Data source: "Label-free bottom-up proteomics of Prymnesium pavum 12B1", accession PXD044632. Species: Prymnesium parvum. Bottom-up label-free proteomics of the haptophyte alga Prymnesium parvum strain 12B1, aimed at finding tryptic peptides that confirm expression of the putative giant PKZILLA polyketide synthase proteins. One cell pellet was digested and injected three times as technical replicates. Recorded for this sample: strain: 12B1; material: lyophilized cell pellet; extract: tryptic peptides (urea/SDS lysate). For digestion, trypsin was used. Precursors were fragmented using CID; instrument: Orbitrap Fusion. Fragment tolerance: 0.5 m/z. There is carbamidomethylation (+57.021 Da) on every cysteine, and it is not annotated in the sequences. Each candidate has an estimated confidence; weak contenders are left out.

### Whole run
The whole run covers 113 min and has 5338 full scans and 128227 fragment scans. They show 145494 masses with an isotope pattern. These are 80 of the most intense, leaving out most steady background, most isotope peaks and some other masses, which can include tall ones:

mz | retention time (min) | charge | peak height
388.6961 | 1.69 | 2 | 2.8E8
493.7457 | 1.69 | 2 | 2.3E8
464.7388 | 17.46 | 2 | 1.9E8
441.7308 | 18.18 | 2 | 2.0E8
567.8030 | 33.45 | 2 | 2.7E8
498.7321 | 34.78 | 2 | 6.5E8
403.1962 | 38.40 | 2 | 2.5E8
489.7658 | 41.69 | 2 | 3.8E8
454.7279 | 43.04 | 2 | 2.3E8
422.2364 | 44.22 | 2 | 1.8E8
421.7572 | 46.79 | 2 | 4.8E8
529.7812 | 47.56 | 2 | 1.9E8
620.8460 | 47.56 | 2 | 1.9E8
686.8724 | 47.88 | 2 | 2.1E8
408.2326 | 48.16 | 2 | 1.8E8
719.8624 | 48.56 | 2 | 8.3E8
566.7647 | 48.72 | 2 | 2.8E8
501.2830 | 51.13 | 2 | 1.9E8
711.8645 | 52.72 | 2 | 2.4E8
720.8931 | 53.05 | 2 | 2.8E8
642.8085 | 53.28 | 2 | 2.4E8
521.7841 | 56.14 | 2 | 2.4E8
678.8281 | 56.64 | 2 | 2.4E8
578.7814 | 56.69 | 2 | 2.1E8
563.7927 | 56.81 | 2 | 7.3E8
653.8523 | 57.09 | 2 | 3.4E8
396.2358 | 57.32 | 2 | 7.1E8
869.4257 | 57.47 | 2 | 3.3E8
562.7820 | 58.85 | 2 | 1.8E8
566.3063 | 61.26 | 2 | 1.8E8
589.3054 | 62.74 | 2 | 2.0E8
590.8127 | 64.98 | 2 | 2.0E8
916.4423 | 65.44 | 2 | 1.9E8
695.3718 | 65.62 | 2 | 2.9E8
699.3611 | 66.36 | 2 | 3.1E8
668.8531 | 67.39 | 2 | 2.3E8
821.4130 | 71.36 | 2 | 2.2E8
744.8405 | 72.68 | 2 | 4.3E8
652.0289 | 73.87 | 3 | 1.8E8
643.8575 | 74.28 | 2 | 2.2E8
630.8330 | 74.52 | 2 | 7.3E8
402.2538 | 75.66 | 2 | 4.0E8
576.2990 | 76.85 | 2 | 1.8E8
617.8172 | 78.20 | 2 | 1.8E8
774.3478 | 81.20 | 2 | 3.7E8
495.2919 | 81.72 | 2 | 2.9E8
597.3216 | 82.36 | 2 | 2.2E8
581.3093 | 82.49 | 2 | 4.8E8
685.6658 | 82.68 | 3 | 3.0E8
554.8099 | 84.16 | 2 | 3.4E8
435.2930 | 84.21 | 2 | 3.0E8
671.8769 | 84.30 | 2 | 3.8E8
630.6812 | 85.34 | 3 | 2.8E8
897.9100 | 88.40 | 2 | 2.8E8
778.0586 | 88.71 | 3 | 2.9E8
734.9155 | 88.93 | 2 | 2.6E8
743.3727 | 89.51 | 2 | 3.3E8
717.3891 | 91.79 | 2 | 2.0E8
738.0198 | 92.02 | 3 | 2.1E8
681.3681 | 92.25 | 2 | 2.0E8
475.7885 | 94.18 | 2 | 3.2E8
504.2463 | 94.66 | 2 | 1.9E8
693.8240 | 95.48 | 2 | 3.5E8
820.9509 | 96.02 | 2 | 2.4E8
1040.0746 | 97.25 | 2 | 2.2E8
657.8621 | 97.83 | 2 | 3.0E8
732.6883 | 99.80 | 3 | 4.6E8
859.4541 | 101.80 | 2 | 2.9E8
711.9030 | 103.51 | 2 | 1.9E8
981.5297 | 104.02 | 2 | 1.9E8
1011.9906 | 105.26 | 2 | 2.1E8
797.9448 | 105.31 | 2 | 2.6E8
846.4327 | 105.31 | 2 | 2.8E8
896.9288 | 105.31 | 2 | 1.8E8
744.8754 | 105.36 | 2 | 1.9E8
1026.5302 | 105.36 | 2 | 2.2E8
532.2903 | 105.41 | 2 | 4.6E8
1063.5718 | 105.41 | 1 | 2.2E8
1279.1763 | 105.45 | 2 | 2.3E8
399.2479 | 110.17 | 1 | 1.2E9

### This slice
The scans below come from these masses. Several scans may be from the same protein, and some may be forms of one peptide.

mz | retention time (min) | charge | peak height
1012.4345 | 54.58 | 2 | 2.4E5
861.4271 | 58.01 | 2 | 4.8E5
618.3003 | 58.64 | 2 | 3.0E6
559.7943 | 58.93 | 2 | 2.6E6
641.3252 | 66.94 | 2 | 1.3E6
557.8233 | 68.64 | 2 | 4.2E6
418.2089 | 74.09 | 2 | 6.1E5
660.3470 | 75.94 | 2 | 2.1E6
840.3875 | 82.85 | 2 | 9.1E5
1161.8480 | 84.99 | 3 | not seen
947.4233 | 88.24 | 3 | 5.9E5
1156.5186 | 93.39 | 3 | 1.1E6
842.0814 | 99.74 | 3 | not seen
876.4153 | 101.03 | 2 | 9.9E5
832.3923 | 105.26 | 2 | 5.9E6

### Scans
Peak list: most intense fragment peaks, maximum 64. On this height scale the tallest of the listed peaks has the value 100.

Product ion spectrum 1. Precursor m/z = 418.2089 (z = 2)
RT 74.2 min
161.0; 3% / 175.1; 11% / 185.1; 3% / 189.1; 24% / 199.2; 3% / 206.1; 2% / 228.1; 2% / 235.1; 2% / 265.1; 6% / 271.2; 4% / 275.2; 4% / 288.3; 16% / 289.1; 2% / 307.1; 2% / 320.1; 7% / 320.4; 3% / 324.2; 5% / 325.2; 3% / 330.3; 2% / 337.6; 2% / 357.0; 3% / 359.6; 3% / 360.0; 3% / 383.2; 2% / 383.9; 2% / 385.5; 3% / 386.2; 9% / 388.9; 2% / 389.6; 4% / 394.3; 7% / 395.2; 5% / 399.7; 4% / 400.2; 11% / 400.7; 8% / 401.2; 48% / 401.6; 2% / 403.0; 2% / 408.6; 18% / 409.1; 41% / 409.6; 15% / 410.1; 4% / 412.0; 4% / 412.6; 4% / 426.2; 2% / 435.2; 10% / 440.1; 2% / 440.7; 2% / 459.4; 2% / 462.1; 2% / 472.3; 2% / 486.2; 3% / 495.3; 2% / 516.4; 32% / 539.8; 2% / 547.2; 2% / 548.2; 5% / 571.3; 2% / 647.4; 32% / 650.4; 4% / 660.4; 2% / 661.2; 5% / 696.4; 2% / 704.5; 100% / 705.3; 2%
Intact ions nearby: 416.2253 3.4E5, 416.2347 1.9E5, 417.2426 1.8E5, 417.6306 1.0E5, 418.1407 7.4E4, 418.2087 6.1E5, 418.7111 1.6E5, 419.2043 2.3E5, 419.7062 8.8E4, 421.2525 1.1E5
Labelled peaks:
- 175.1: y1
- 288.3: y2
- 401.2: y3
- 516.4: y4
- 647.4: y5
- 704.5: y6
- 189.1: b2
- 320.1: b3
- 435.2: b4
- 548.2: b5
- 271.2: y2-NH3
- 161.0: a2
- 409.1: precursor-H2O(2+)
- 705.3: y6+i
Peptide call: MGMDLLR (prob. 0.99)

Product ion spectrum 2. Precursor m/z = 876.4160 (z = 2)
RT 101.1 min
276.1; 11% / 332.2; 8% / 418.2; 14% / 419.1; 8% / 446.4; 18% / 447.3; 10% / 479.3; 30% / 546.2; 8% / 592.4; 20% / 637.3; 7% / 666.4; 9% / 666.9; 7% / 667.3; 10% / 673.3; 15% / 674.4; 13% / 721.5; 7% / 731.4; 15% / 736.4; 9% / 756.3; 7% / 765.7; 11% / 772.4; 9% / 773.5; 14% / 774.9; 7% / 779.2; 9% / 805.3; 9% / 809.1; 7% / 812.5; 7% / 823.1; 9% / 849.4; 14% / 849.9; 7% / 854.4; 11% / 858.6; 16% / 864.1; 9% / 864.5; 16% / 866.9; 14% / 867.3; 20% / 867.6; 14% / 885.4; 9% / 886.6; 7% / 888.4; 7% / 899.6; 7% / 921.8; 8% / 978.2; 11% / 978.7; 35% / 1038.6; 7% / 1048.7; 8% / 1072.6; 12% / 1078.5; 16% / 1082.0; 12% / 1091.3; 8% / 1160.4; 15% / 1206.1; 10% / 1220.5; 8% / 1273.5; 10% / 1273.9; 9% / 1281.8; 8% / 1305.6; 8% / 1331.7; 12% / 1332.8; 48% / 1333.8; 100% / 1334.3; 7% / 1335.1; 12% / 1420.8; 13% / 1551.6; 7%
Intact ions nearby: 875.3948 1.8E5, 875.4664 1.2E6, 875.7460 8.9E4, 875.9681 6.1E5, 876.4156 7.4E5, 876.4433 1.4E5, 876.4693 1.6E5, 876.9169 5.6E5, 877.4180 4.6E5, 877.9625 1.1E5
Labelled peaks:
- 1220.5: b12
- 1333.8: b13
- 805.3: a7
- 1305.6: a13
- 867.3: precursor-H2O(2+)
Peptide call: EIMTNEDGSVSGLLMR (prob. 0.35)

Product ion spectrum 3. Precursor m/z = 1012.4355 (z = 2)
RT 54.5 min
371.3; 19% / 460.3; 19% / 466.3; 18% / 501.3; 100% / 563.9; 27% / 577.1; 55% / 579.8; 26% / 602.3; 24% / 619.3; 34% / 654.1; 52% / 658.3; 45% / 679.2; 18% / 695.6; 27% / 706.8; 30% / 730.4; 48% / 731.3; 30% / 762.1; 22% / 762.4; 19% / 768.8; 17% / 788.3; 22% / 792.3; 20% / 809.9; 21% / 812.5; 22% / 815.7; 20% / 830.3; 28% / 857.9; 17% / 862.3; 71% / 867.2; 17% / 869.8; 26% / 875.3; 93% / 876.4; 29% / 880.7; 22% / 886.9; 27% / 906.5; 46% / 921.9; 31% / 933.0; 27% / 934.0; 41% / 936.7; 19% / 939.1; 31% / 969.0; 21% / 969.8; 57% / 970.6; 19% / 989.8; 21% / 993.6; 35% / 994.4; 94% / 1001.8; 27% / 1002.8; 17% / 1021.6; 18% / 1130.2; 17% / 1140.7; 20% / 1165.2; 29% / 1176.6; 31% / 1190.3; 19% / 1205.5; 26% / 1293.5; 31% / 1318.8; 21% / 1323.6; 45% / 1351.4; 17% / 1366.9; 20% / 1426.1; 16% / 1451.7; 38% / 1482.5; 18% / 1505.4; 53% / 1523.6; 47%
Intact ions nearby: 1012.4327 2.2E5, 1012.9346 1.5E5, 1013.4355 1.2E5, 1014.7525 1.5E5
Labelled peaks:
- 501.3: y5
- 602.3: y6
- 788.3: y8
- 875.3: y9
- 1176.6: y12
- 1323.6: y13
- 1451.7: y14
- 1351.4: b12
- 1523.6: b14
- 830.3: b7-H2O
- 876.4: y9+i
Peptide call: EEDAQQFDGESDATPAVSK (prob. 0.90)

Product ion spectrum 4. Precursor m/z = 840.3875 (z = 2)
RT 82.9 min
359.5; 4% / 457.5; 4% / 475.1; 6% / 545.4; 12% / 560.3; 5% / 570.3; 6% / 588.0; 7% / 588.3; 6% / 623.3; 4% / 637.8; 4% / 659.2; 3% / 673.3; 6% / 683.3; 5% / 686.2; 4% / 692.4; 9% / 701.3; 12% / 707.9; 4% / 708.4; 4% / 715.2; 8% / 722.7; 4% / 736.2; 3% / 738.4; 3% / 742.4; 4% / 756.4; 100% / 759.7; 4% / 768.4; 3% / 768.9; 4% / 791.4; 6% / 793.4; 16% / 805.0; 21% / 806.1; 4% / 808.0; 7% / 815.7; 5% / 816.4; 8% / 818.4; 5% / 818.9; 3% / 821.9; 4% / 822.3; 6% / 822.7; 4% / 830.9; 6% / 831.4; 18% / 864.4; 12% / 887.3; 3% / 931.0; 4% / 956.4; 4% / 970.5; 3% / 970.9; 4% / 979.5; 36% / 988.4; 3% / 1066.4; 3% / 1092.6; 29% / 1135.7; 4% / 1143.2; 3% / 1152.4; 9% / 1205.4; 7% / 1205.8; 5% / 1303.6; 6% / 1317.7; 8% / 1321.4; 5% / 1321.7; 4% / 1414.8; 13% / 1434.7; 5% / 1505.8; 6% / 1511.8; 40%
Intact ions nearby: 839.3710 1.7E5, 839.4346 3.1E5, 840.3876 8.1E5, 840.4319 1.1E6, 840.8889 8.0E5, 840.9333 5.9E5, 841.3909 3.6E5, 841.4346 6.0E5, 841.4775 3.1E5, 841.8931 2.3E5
Labelled peaks:
- 545.4: y5
- 692.4: y6
- 793.4: y7
- 864.4: y8
- 979.5: y9
- 1092.6: y10
- 475.1: b4
- 588.3: b5
- 701.3: b6
- 816.4: b7
- 887.3: b8
- 988.4: b9
- 1434.7: b13
- 1505.8: b14
- 1317.7: y12-NH3
- 570.3: b5-H2O
- 683.3: b6-H2O
- 970.5: b9-H2O
- 1303.6: b12-H2O
- 560.3: a5
- 831.4: precursor-H2O(2+)
Peptide call: TDEEIIDATM(ox)GELAR (prob. 0.99)

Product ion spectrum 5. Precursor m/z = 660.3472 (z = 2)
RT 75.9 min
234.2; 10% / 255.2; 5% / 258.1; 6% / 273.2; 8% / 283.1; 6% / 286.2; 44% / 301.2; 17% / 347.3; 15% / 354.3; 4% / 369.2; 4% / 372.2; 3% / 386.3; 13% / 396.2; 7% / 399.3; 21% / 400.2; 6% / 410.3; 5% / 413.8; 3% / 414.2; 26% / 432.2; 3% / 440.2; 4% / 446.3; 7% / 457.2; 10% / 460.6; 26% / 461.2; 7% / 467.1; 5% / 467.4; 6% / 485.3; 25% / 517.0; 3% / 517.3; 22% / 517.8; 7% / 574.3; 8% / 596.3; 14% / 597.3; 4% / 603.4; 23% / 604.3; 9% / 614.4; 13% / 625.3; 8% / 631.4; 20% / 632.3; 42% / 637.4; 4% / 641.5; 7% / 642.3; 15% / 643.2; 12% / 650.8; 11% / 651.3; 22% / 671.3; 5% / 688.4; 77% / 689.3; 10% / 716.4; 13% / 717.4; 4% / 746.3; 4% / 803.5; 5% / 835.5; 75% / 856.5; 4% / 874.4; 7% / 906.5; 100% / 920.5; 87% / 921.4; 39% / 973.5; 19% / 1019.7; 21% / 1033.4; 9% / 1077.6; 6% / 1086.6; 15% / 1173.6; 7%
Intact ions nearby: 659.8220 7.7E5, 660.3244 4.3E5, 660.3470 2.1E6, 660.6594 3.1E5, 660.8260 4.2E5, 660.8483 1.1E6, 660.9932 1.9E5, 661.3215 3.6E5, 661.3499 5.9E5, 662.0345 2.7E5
Labelled peaks:
- 234.2: y2
- 347.3: y3
- 446.3: y4
- 517.3: y5
- 631.4: y7
- 688.4: y8
- 835.5: y9
- 906.5: y10
- 1019.7: y11
- 301.2: b4
- 414.2: b5
- 485.3: b6
- 632.3: b7
- 746.3: b9
- 803.5: b10
- 874.4: b11
- 973.5: b12
- 1086.6: b13
- 1173.6: b14
- 283.1: b4-H2O
- 396.2: b5-H2O
- 856.5: b11-H2O
- 273.2: a4
- 386.3: a5
- 457.2: a6
- 574.3: y6 or y13(2+)
- 614.4: y7-NH3 or b7-H2O
- 651.3: precursor-H2O(2+)
Peptide call: GDGAIAFGGGAVLSK (prob. 0.99)

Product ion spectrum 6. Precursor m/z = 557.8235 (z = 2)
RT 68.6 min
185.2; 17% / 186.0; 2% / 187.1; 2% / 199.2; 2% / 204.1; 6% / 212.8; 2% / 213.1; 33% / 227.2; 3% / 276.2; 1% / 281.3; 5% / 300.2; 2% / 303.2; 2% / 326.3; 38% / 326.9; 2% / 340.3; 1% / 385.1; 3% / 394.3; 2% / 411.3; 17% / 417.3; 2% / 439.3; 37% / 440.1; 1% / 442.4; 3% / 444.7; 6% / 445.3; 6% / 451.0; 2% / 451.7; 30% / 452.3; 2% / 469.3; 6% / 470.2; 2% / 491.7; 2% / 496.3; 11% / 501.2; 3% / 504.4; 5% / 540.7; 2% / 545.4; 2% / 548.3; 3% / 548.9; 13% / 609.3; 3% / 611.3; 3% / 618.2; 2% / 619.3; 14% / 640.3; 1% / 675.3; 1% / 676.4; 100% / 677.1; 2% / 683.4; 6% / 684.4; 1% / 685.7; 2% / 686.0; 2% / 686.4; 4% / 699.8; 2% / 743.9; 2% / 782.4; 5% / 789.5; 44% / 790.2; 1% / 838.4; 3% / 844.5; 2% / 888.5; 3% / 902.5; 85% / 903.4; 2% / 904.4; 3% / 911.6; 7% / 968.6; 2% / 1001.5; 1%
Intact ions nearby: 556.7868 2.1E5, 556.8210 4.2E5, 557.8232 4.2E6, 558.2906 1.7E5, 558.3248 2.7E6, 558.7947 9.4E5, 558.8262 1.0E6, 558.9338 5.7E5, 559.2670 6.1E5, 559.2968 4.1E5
Labelled peaks:
- 204.1: y2
- 303.2: y3
- 417.3: y4
- 504.4: y5
- 619.3: y6
- 676.4: y7
- 789.5: y8
- 902.5: y9
- 451.7: y9(2+)
- 501.2: y10(2+)
- 213.1: b2
- 326.3: b3
- 439.3: b4
- 496.3: b5
- 611.3: b6
- 911.6: b9
- 968.6: b10
- 185.2: a2
- 411.3: a4
- 548.9: precursor-H2O(2+)
- 440.1: b4+i
- 903.4: y9+i
Peptide call: LVLLGDSNVGK (prob. 0.99)

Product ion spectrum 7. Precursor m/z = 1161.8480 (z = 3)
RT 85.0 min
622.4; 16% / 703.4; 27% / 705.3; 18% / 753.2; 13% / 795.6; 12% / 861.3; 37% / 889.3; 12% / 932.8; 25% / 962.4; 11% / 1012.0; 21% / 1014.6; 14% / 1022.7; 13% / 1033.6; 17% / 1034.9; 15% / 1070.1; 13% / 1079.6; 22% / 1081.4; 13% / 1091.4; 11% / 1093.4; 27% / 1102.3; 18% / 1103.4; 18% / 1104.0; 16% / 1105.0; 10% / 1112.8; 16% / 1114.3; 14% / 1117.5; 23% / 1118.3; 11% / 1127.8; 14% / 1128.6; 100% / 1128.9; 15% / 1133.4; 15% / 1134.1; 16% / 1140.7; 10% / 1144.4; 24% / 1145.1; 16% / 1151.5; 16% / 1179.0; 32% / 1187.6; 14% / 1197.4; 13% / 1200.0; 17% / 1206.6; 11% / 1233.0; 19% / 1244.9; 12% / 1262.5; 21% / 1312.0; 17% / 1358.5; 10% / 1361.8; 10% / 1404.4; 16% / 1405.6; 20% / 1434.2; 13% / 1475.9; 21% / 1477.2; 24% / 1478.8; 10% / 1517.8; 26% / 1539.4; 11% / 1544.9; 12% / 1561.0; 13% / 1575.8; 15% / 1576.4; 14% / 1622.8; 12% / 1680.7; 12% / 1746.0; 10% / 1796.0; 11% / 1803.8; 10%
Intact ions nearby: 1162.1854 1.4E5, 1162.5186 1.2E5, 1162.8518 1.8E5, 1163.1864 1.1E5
Labelled peaks:
- 861.3: y9
- 1128.6: y12
- 1803.8: y19
- 1104.0: y22(2+)
- 1197.4: y24(2+)
- 1404.4: y27(2+)
- 962.4: b8
- 1091.4: b9
- 1206.6: b10
- 1405.6: b12
- 703.4: b12(2+)
- 1680.7: b14
- 1034.9: b18(2+)
- 1127.8: b20(2+)
- 1262.5: b23(2+)
- 1312.0: b24(2+)
- 1477.2: b27(2+)
Peptide call: MGM(ox)DLLREEDAQQFDGESDATPAVSKDPVSASA (prob. 0.65); M(ox)GMDLLREEDAQQFDGESDATPAVSKDPVSASA (prob. 0.20)

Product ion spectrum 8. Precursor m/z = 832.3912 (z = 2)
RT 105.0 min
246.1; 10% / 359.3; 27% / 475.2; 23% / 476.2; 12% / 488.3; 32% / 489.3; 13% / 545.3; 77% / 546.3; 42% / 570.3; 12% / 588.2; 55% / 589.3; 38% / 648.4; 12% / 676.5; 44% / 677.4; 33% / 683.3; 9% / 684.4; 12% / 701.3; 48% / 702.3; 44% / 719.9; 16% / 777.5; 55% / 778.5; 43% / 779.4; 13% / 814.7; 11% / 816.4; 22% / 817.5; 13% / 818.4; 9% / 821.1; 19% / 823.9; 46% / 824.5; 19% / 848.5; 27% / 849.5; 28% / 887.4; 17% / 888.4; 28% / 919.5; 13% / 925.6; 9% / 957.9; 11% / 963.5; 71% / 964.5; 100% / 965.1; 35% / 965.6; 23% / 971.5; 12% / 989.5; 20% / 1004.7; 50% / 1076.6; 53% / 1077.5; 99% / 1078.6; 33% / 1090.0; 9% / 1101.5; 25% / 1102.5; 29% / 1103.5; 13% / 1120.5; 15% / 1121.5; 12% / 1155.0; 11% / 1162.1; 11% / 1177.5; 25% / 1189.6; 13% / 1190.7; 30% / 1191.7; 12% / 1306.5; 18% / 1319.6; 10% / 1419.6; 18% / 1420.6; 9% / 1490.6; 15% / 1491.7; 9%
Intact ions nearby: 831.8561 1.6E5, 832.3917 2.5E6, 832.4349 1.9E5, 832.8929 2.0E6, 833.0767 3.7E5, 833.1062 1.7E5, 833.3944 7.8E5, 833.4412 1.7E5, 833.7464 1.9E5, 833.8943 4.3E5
Compared with scan 4, this peptide measures about 15.99 Da lighter. Recurring here: that scan's b4, b5, b6, b7, b8 and y5. Moved by the same mass: that scan's y6 to 676.5, y7 to 777.5, y8 to 848.5, y9 to 963.5, y10 to 1076.6.
Labelled peaks:
- 246.1: y2
- 359.3: y3
- 488.3: y4
- 545.3: y5
- 676.5: y6
- 777.5: y7
- 848.5: y8
- 963.5: y9
- 1076.6: y10
- 1189.6: y11
- 475.2: b4
- 588.2: b5
- 701.3: b6
- 816.4: b7
- 887.4: b8
- 570.3: b5-H2O
- 683.3: b6-H2O
- 684.4: b6-NH3
- 1101.5: b10-H2O
- 489.3: y4+i
- 817.5: b7+i
Peptide call: TDEEIIDATMGELAR (prob. 0.99)

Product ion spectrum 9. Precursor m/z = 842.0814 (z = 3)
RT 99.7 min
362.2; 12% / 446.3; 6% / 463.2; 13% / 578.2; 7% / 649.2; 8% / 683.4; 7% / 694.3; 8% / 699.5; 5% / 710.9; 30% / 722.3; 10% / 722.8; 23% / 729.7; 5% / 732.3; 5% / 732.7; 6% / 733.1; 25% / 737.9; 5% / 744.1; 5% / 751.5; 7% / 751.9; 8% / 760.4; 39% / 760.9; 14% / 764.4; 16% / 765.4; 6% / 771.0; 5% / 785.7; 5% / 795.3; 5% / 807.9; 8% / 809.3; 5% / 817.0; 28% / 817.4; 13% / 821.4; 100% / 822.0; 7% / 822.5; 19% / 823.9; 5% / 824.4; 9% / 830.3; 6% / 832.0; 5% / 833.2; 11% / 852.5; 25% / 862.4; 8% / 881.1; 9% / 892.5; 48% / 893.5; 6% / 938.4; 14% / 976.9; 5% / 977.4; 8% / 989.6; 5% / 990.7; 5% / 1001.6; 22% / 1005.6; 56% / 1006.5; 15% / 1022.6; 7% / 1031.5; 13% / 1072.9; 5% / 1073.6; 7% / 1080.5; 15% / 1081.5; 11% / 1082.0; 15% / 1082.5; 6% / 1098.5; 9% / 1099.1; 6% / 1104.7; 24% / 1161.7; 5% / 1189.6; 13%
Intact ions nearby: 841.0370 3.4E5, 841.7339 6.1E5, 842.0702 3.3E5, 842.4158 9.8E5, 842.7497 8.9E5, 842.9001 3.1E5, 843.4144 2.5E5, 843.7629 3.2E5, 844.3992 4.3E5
Labelled peaks:
- 362.2: y3
- 463.2: y4
- 649.2: y5
- 764.4: y6
- 821.4: y7
- 892.5: y8
- 1005.6: y9
- 1104.7: y10
- 683.4: y12(2+)
- 832.0: y15(2+)
- 862.4: b7
- 710.9: b12(2+)
- 760.4: b13(2+)
- 817.0: b14(2+)
- 852.5: b15(2+)
- 881.1: b16(2+)
- 1031.5: b18(2+)
- 1082.0: b19(2+)
- 1189.6: b21(2+)
- 446.3: y4-NH3
- 765.4: y6+i
- 893.5: y8+i
- 1006.5: y9+i
Peptide call: YRPSQETPISNFVLAGDWTSQK (prob. 0.99)

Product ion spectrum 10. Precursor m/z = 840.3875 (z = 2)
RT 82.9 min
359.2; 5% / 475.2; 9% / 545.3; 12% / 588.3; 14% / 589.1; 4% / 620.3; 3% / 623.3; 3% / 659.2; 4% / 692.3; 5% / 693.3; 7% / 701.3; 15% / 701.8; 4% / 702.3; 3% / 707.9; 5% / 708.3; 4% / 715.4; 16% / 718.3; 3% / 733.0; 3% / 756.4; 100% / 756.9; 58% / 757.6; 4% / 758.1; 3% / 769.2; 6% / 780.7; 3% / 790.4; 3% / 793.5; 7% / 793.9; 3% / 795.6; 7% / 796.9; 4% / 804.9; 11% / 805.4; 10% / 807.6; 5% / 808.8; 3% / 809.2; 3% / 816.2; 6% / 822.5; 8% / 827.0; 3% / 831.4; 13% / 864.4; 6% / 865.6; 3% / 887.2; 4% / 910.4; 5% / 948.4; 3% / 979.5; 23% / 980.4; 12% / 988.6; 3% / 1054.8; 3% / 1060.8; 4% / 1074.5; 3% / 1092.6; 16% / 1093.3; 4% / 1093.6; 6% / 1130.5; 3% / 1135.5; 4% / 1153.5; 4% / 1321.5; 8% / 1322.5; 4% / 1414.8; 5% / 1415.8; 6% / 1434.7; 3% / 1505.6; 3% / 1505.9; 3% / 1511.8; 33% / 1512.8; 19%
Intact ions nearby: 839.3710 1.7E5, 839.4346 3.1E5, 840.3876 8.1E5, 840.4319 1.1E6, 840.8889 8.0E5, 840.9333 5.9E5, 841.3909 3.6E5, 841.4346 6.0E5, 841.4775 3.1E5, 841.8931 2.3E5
Same precursor as scan 4 and at about the same time. Shared peaks include that scan's b13, b14, y5, y6, y7, y8, y9 and y10.
Labelled peaks:
- 359.2: y3
- 545.3: y5
- 692.3: y6
- 793.5: y7
- 864.4: y8
- 979.5: y9
- 1092.6: y10
- 475.2: b4
- 588.3: b5
- 701.3: b6
- 816.2: b7
- 988.6: b9
- 1135.5: b10
- 1321.5: b12
- 1434.7: b13
- 1505.6: b14
- 1074.5: y10-H2O
- 831.4: precursor-H2O(2+)
- 589.1: b5+i
- 865.6: y8+i
- 980.4: y9+i
- 1322.5: b12+i
Peptide call: TDEEIIDATM(ox)GELAR (prob. 0.99)

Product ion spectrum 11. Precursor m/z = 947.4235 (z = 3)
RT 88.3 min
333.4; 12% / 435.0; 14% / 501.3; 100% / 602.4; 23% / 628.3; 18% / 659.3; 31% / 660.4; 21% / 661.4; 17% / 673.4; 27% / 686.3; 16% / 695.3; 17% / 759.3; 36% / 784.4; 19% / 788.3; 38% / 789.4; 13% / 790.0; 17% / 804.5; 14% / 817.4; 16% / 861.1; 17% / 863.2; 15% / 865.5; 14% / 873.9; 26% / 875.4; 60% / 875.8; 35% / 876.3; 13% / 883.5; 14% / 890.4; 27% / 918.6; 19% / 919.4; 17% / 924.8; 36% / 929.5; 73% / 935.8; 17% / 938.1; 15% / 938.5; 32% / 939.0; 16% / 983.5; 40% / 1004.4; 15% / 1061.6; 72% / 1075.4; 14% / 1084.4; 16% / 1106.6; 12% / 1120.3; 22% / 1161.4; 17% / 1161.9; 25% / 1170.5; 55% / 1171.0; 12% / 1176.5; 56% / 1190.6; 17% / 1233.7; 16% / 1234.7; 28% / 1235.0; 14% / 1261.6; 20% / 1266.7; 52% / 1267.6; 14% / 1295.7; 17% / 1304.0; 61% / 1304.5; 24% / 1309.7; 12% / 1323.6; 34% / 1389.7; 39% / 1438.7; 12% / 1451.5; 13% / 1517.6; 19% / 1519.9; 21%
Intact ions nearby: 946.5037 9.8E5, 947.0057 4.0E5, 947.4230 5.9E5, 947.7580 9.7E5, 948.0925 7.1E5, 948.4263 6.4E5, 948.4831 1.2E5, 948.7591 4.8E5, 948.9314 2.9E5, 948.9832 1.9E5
Against scan 3, the neutral mass is about 816.39 Da heavier. Recurring here: scan 3's y5, y6, y8, y9, y12 and y13.
Labelled peaks:
- 333.4: y3
- 501.3: y5
- 602.4: y6
- 673.4: y7
- 788.3: y8
- 875.4: y9
- 1004.4: y10
- 1061.6: y11
- 1176.5: y12
- 1323.6: y13
- 883.5: y17(2+)
- 435.0: b4
- 817.4: b7
- 1190.6: b10
- 1389.7: b12
- 695.3: b12(2+)
- 1517.6: b13
- 759.3: b13(2+)
- 890.4: b15(2+)
- 919.4: b16(2+)
- 983.5: b17(2+)
- 1084.4: b19(2+)
- 1120.3: b20(2+)
- 1170.5: b21(2+)
- 1304.0: b24(2+)
- 939.0: y18-H2O(2+)
- 929.5: b8-NH3
- 1075.4: b9 or b19-H2O(2+)
- 789.4: y8+i
Peptide call: MGMDLLREEDAQQFDGESDATPAVSK (prob. 0.99)

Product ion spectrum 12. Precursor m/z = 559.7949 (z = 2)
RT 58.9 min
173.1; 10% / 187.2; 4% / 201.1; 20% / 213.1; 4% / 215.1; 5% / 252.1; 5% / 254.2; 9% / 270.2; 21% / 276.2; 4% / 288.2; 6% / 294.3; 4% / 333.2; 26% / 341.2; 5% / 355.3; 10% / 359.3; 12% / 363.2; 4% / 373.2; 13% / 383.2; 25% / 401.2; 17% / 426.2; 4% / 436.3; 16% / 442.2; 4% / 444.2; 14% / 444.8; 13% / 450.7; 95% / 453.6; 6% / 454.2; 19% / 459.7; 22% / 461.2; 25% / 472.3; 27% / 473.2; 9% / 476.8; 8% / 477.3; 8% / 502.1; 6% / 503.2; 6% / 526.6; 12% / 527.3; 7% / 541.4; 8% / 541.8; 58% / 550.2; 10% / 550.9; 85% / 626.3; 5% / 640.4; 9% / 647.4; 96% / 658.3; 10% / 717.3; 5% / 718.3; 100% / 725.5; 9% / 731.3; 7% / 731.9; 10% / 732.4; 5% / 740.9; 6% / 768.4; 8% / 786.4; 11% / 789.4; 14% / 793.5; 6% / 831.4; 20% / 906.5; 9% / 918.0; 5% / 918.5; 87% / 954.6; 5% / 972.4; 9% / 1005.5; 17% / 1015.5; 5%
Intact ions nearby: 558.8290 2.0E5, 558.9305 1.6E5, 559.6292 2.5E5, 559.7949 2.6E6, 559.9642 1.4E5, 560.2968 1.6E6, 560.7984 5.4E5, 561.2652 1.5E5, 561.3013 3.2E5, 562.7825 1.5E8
Labelled peaks:
- 276.2: y2
- 333.2: y3
- 461.2: y4
- 647.4: y5
- 718.3: y6
- 831.4: y7
- 918.5: y8
- 459.7: y8(2+)
- 1005.5: y9
- 503.2: y9(2+)
- 201.1: b2
- 288.2: b3
- 401.2: b4
- 472.3: b5
- 658.3: b6
- 786.4: b7
- 972.4: b9
- 444.2: y4-NH3
- 450.7: y8-H2O(2+)
- 270.2: b3-H2O
- 383.2: b4-H2O
- 454.2: b5-H2O
- 640.4: b6-H2O
- 768.4: b7-H2O
- 954.6: b9-H2O
- 173.1: a2
- 373.2: a4
- 550.9: precursor-H2O(2+)
- 473.2: b5+i
Peptide call: LSSLAWQGEK (prob. 0.99)

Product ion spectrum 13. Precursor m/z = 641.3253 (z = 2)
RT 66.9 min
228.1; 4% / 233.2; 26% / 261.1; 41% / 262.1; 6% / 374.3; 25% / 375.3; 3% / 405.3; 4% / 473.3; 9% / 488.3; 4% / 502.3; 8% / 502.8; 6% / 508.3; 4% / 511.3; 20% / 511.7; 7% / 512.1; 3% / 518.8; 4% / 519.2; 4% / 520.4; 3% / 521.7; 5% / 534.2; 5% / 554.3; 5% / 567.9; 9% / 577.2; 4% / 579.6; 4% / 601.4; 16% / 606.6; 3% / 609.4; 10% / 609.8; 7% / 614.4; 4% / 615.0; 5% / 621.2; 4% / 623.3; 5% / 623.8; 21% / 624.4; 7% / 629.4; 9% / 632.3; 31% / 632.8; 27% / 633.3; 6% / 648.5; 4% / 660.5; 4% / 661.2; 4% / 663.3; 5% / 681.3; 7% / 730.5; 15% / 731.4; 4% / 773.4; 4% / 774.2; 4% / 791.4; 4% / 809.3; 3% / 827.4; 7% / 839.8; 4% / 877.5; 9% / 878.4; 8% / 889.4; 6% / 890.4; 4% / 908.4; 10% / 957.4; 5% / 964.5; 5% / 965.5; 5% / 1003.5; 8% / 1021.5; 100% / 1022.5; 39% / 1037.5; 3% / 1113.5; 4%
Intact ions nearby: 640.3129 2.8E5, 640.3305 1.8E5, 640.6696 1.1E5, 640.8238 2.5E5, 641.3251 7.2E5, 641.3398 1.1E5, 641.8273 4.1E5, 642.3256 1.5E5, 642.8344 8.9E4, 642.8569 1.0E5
Labelled peaks:
- 374.3: y4
- 473.3: y5
- 601.4: y7
- 730.5: y8
- 877.5: y9
- 964.5: y10
- 1021.5: y11
- 511.3: y11(2+)
- 567.9: y12(2+)
- 405.3: b4
- 681.3: b6
- 908.4: b9
- 502.3: y11-H2O(2+)
- 534.2: b5-H2O
- 663.3: b6-H2O
- 791.4: b8-H2O
- 233.2: a2
- 261.1: y3 or b2
- 1003.5: b10-H2O or y11-H2O
- 632.3: precursor-H2O(2+)
- 375.3: y4+i
- 731.4: y8+i
- 1022.5: y11+i
Peptide call: FLGSM(ox)EGAVLGGK (prob. 0.99)

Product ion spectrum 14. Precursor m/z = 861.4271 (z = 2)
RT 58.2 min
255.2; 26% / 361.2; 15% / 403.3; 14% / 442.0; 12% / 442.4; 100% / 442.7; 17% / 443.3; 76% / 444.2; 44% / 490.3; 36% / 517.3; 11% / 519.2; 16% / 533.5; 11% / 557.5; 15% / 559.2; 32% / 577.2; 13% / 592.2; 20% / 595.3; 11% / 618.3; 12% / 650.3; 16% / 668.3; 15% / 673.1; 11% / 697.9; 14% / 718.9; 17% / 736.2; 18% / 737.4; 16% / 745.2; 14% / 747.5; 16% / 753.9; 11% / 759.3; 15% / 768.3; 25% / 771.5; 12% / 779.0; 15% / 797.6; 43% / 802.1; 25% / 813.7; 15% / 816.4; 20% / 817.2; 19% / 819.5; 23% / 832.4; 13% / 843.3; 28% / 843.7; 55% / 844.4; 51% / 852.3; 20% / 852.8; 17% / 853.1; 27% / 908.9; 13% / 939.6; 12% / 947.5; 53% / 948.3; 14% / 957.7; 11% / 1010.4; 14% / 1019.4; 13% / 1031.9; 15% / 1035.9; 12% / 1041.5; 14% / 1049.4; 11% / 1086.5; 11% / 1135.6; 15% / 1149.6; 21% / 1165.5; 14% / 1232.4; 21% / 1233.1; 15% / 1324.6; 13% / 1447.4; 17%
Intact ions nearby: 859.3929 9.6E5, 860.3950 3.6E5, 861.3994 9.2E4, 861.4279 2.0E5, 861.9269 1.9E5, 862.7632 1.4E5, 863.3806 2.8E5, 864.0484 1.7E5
Labelled peaks:
- 403.3: y3
- 490.3: y4
- 618.3: y5
- 747.5: y6
- 947.5: y8
- 1149.6: y10
- 718.9: y13(2+)
- 1232.4: b12
- 843.3: y7-NH3
- 844.4: b9-H2O
- 1086.5: b11-H2O
- 852.3: precursor-H2O(2+)
Peptide call: DVALSSTTSLEQSQQK (prob. 0.99)

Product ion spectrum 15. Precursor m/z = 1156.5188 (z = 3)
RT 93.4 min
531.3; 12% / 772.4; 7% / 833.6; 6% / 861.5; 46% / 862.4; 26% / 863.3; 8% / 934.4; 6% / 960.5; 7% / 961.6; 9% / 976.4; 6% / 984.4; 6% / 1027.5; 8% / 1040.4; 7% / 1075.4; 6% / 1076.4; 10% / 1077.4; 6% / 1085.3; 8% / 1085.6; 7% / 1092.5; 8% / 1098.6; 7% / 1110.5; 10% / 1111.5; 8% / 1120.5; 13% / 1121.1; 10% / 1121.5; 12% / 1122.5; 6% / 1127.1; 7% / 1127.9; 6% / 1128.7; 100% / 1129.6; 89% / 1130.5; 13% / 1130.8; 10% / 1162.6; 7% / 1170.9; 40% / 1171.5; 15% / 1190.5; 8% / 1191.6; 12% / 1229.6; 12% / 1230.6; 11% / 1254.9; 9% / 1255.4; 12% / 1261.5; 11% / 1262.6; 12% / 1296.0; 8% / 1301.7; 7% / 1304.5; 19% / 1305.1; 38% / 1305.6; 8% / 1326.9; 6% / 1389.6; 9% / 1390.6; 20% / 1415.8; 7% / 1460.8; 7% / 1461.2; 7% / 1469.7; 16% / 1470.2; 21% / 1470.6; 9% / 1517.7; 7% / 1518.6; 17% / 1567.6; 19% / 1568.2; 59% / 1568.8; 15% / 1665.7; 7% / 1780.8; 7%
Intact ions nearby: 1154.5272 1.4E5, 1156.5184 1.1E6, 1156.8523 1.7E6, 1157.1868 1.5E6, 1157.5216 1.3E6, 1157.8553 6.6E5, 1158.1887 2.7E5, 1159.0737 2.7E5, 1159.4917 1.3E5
Against scan 11, the neutral mass is about 627.29 Da heavier. The peaks in common include that scan's b10, b12, b21(2+) and b24(2+). Moved by the same mass: scan 11's y3 to 960.5 (y10 here), y5 to 1128.7 (y12 here), y6 to 1229.6 (y13 here), y8 to 1415.8 (y15 here).
Labelled peaks:
- 531.3: y6
- 861.5: y9
- 960.5: y10
- 1128.7: y12
- 1229.6: y13
- 1415.8: y15
- 976.4: y20(2+)
- 1190.5: b10
- 1389.6: b12
- 1170.9: b21(2+)
- 1254.9: b23(2+)
- 1304.5: b24(2+)
- 1567.6: b29(2+)
- 1110.5: y12-H2O
- 1261.5: b11 or y25(2+)
- 862.4: y9+i
- 1111.5: y12-H2O+i
- 1129.6: y12+i
- 1230.6: y13+i
Peptide call: MGMDLLREEDAQQFDGESDATPAVSKDPVSASA (prob. 0.90)

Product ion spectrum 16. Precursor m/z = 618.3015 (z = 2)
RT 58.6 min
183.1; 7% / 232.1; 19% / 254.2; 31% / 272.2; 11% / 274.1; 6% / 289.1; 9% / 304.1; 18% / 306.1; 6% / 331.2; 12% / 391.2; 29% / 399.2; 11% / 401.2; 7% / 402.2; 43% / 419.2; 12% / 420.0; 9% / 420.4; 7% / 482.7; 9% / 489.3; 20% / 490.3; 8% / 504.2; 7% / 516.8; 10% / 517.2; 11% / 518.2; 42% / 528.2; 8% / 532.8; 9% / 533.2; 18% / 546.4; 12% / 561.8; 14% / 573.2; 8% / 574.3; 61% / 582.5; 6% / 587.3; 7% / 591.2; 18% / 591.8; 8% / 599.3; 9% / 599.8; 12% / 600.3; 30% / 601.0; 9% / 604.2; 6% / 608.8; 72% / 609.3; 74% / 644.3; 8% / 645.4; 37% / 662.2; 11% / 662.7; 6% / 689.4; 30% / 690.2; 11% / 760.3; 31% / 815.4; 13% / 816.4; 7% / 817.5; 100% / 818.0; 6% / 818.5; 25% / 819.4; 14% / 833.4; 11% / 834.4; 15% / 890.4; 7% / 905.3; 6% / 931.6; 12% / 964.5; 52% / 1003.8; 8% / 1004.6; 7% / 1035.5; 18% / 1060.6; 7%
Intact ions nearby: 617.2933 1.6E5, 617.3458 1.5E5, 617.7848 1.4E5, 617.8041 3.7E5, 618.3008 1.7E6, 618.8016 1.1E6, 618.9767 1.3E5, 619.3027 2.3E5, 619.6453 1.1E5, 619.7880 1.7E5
Labelled peaks:
- 274.1: y2
- 331.2: y3
- 402.2: y4
- 517.2: y5
- 574.3: y6
- 645.4: y7
- 760.3: y8
- 817.5: y9
- 964.5: y10
- 482.7: y10(2+)
- 1035.5: y11
- 518.2: y11(2+)
- 561.8: y12(2+)
- 272.2: b3
- 419.2: b4
- 591.2: b6
- 662.2: b7
- 834.4: b9
- 905.3: b10
- 183.1: b2-H2O
- 254.2: b3-H2O
- 401.2: b4-H2O
- 573.2: b6-H2O
- 644.3: b7-H2O
- 391.2: a4
- 609.3: precursor-H2O(2+)
Peptide call: LSAFGDAGDAGVR (prob. 0.99)

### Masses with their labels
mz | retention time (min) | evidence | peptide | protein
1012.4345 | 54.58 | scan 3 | EEDAQQFDGESDATPAVSK | Amine oxidase (A0AB34KAK0)
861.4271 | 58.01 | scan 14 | DVALSSTTSLEQSQQK | Uncharacterized protein (A0AB34JTV7)
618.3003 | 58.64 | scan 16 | LSAFGDAGDAGVR | RCC1-like domain-containing protein (A0AB34K6C9)
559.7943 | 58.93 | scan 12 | LSSLAWQGEK | Amine oxidase (A0AB34KAK0)
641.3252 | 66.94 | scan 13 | FLGSM(ox)EGAVLGGK | Amine oxidase (A0AB34KAK0)
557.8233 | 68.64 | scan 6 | LVLLGDSNVGK | Uncharacterized protein (A0AB34JTV7)
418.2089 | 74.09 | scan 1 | MGMDLLR | Amine oxidase (A0AB34KAK0)
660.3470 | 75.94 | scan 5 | GDGAIAFGGGAVLSK | Amine oxidase (A0AB34KAK0)
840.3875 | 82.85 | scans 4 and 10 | TDEEIIDATM(ox)GELAR | Amine oxidase (A0AB34KAK0)
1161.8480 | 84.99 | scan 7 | MGM(ox)DLLREEDAQQFDGESDATPAVSKDPVSASA (site uncertain) | Amine oxidase (A0AB34KAK0)
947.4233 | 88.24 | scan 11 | MGMDLLREEDAQQFDGESDATPAVSK | Amine oxidase (A0AB34KAK0)
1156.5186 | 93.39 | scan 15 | MGMDLLREEDAQQFDGESDATPAVSKDPVSASA | Amine oxidase (A0AB34KAK0)
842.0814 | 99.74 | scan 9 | YRPSQETPISNFVLAGDWTSQK | Amine oxidase (A0AB34KAK0)
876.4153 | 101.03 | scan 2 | EIMTNEDGSVSGLLMR (only a guess) | Amine oxidase (A0AB34KAK0), if the peptide is right
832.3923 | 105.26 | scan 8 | TDEEIIDATMGELAR | Amine oxidase (A0AB34KAK0)

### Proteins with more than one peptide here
- Scans 1, 3, 4, 5, 7, 8, 9, 10, 11, 12, 13 and 15: 9 peptides of Amine oxidase (AB1Y20_001059, A0AB34KAK0). These scans cover residues 61-70, 436-450, 498-532 and 574-621 of its 621 residues. Scan 2 may belong here too.
- Scans 6 and 14: 2 peptides of Uncharacterized protein (AB1Y20_019347, A0AB34JTV7). These scans cover residues 15-25 and 179-194 of its 198 residues.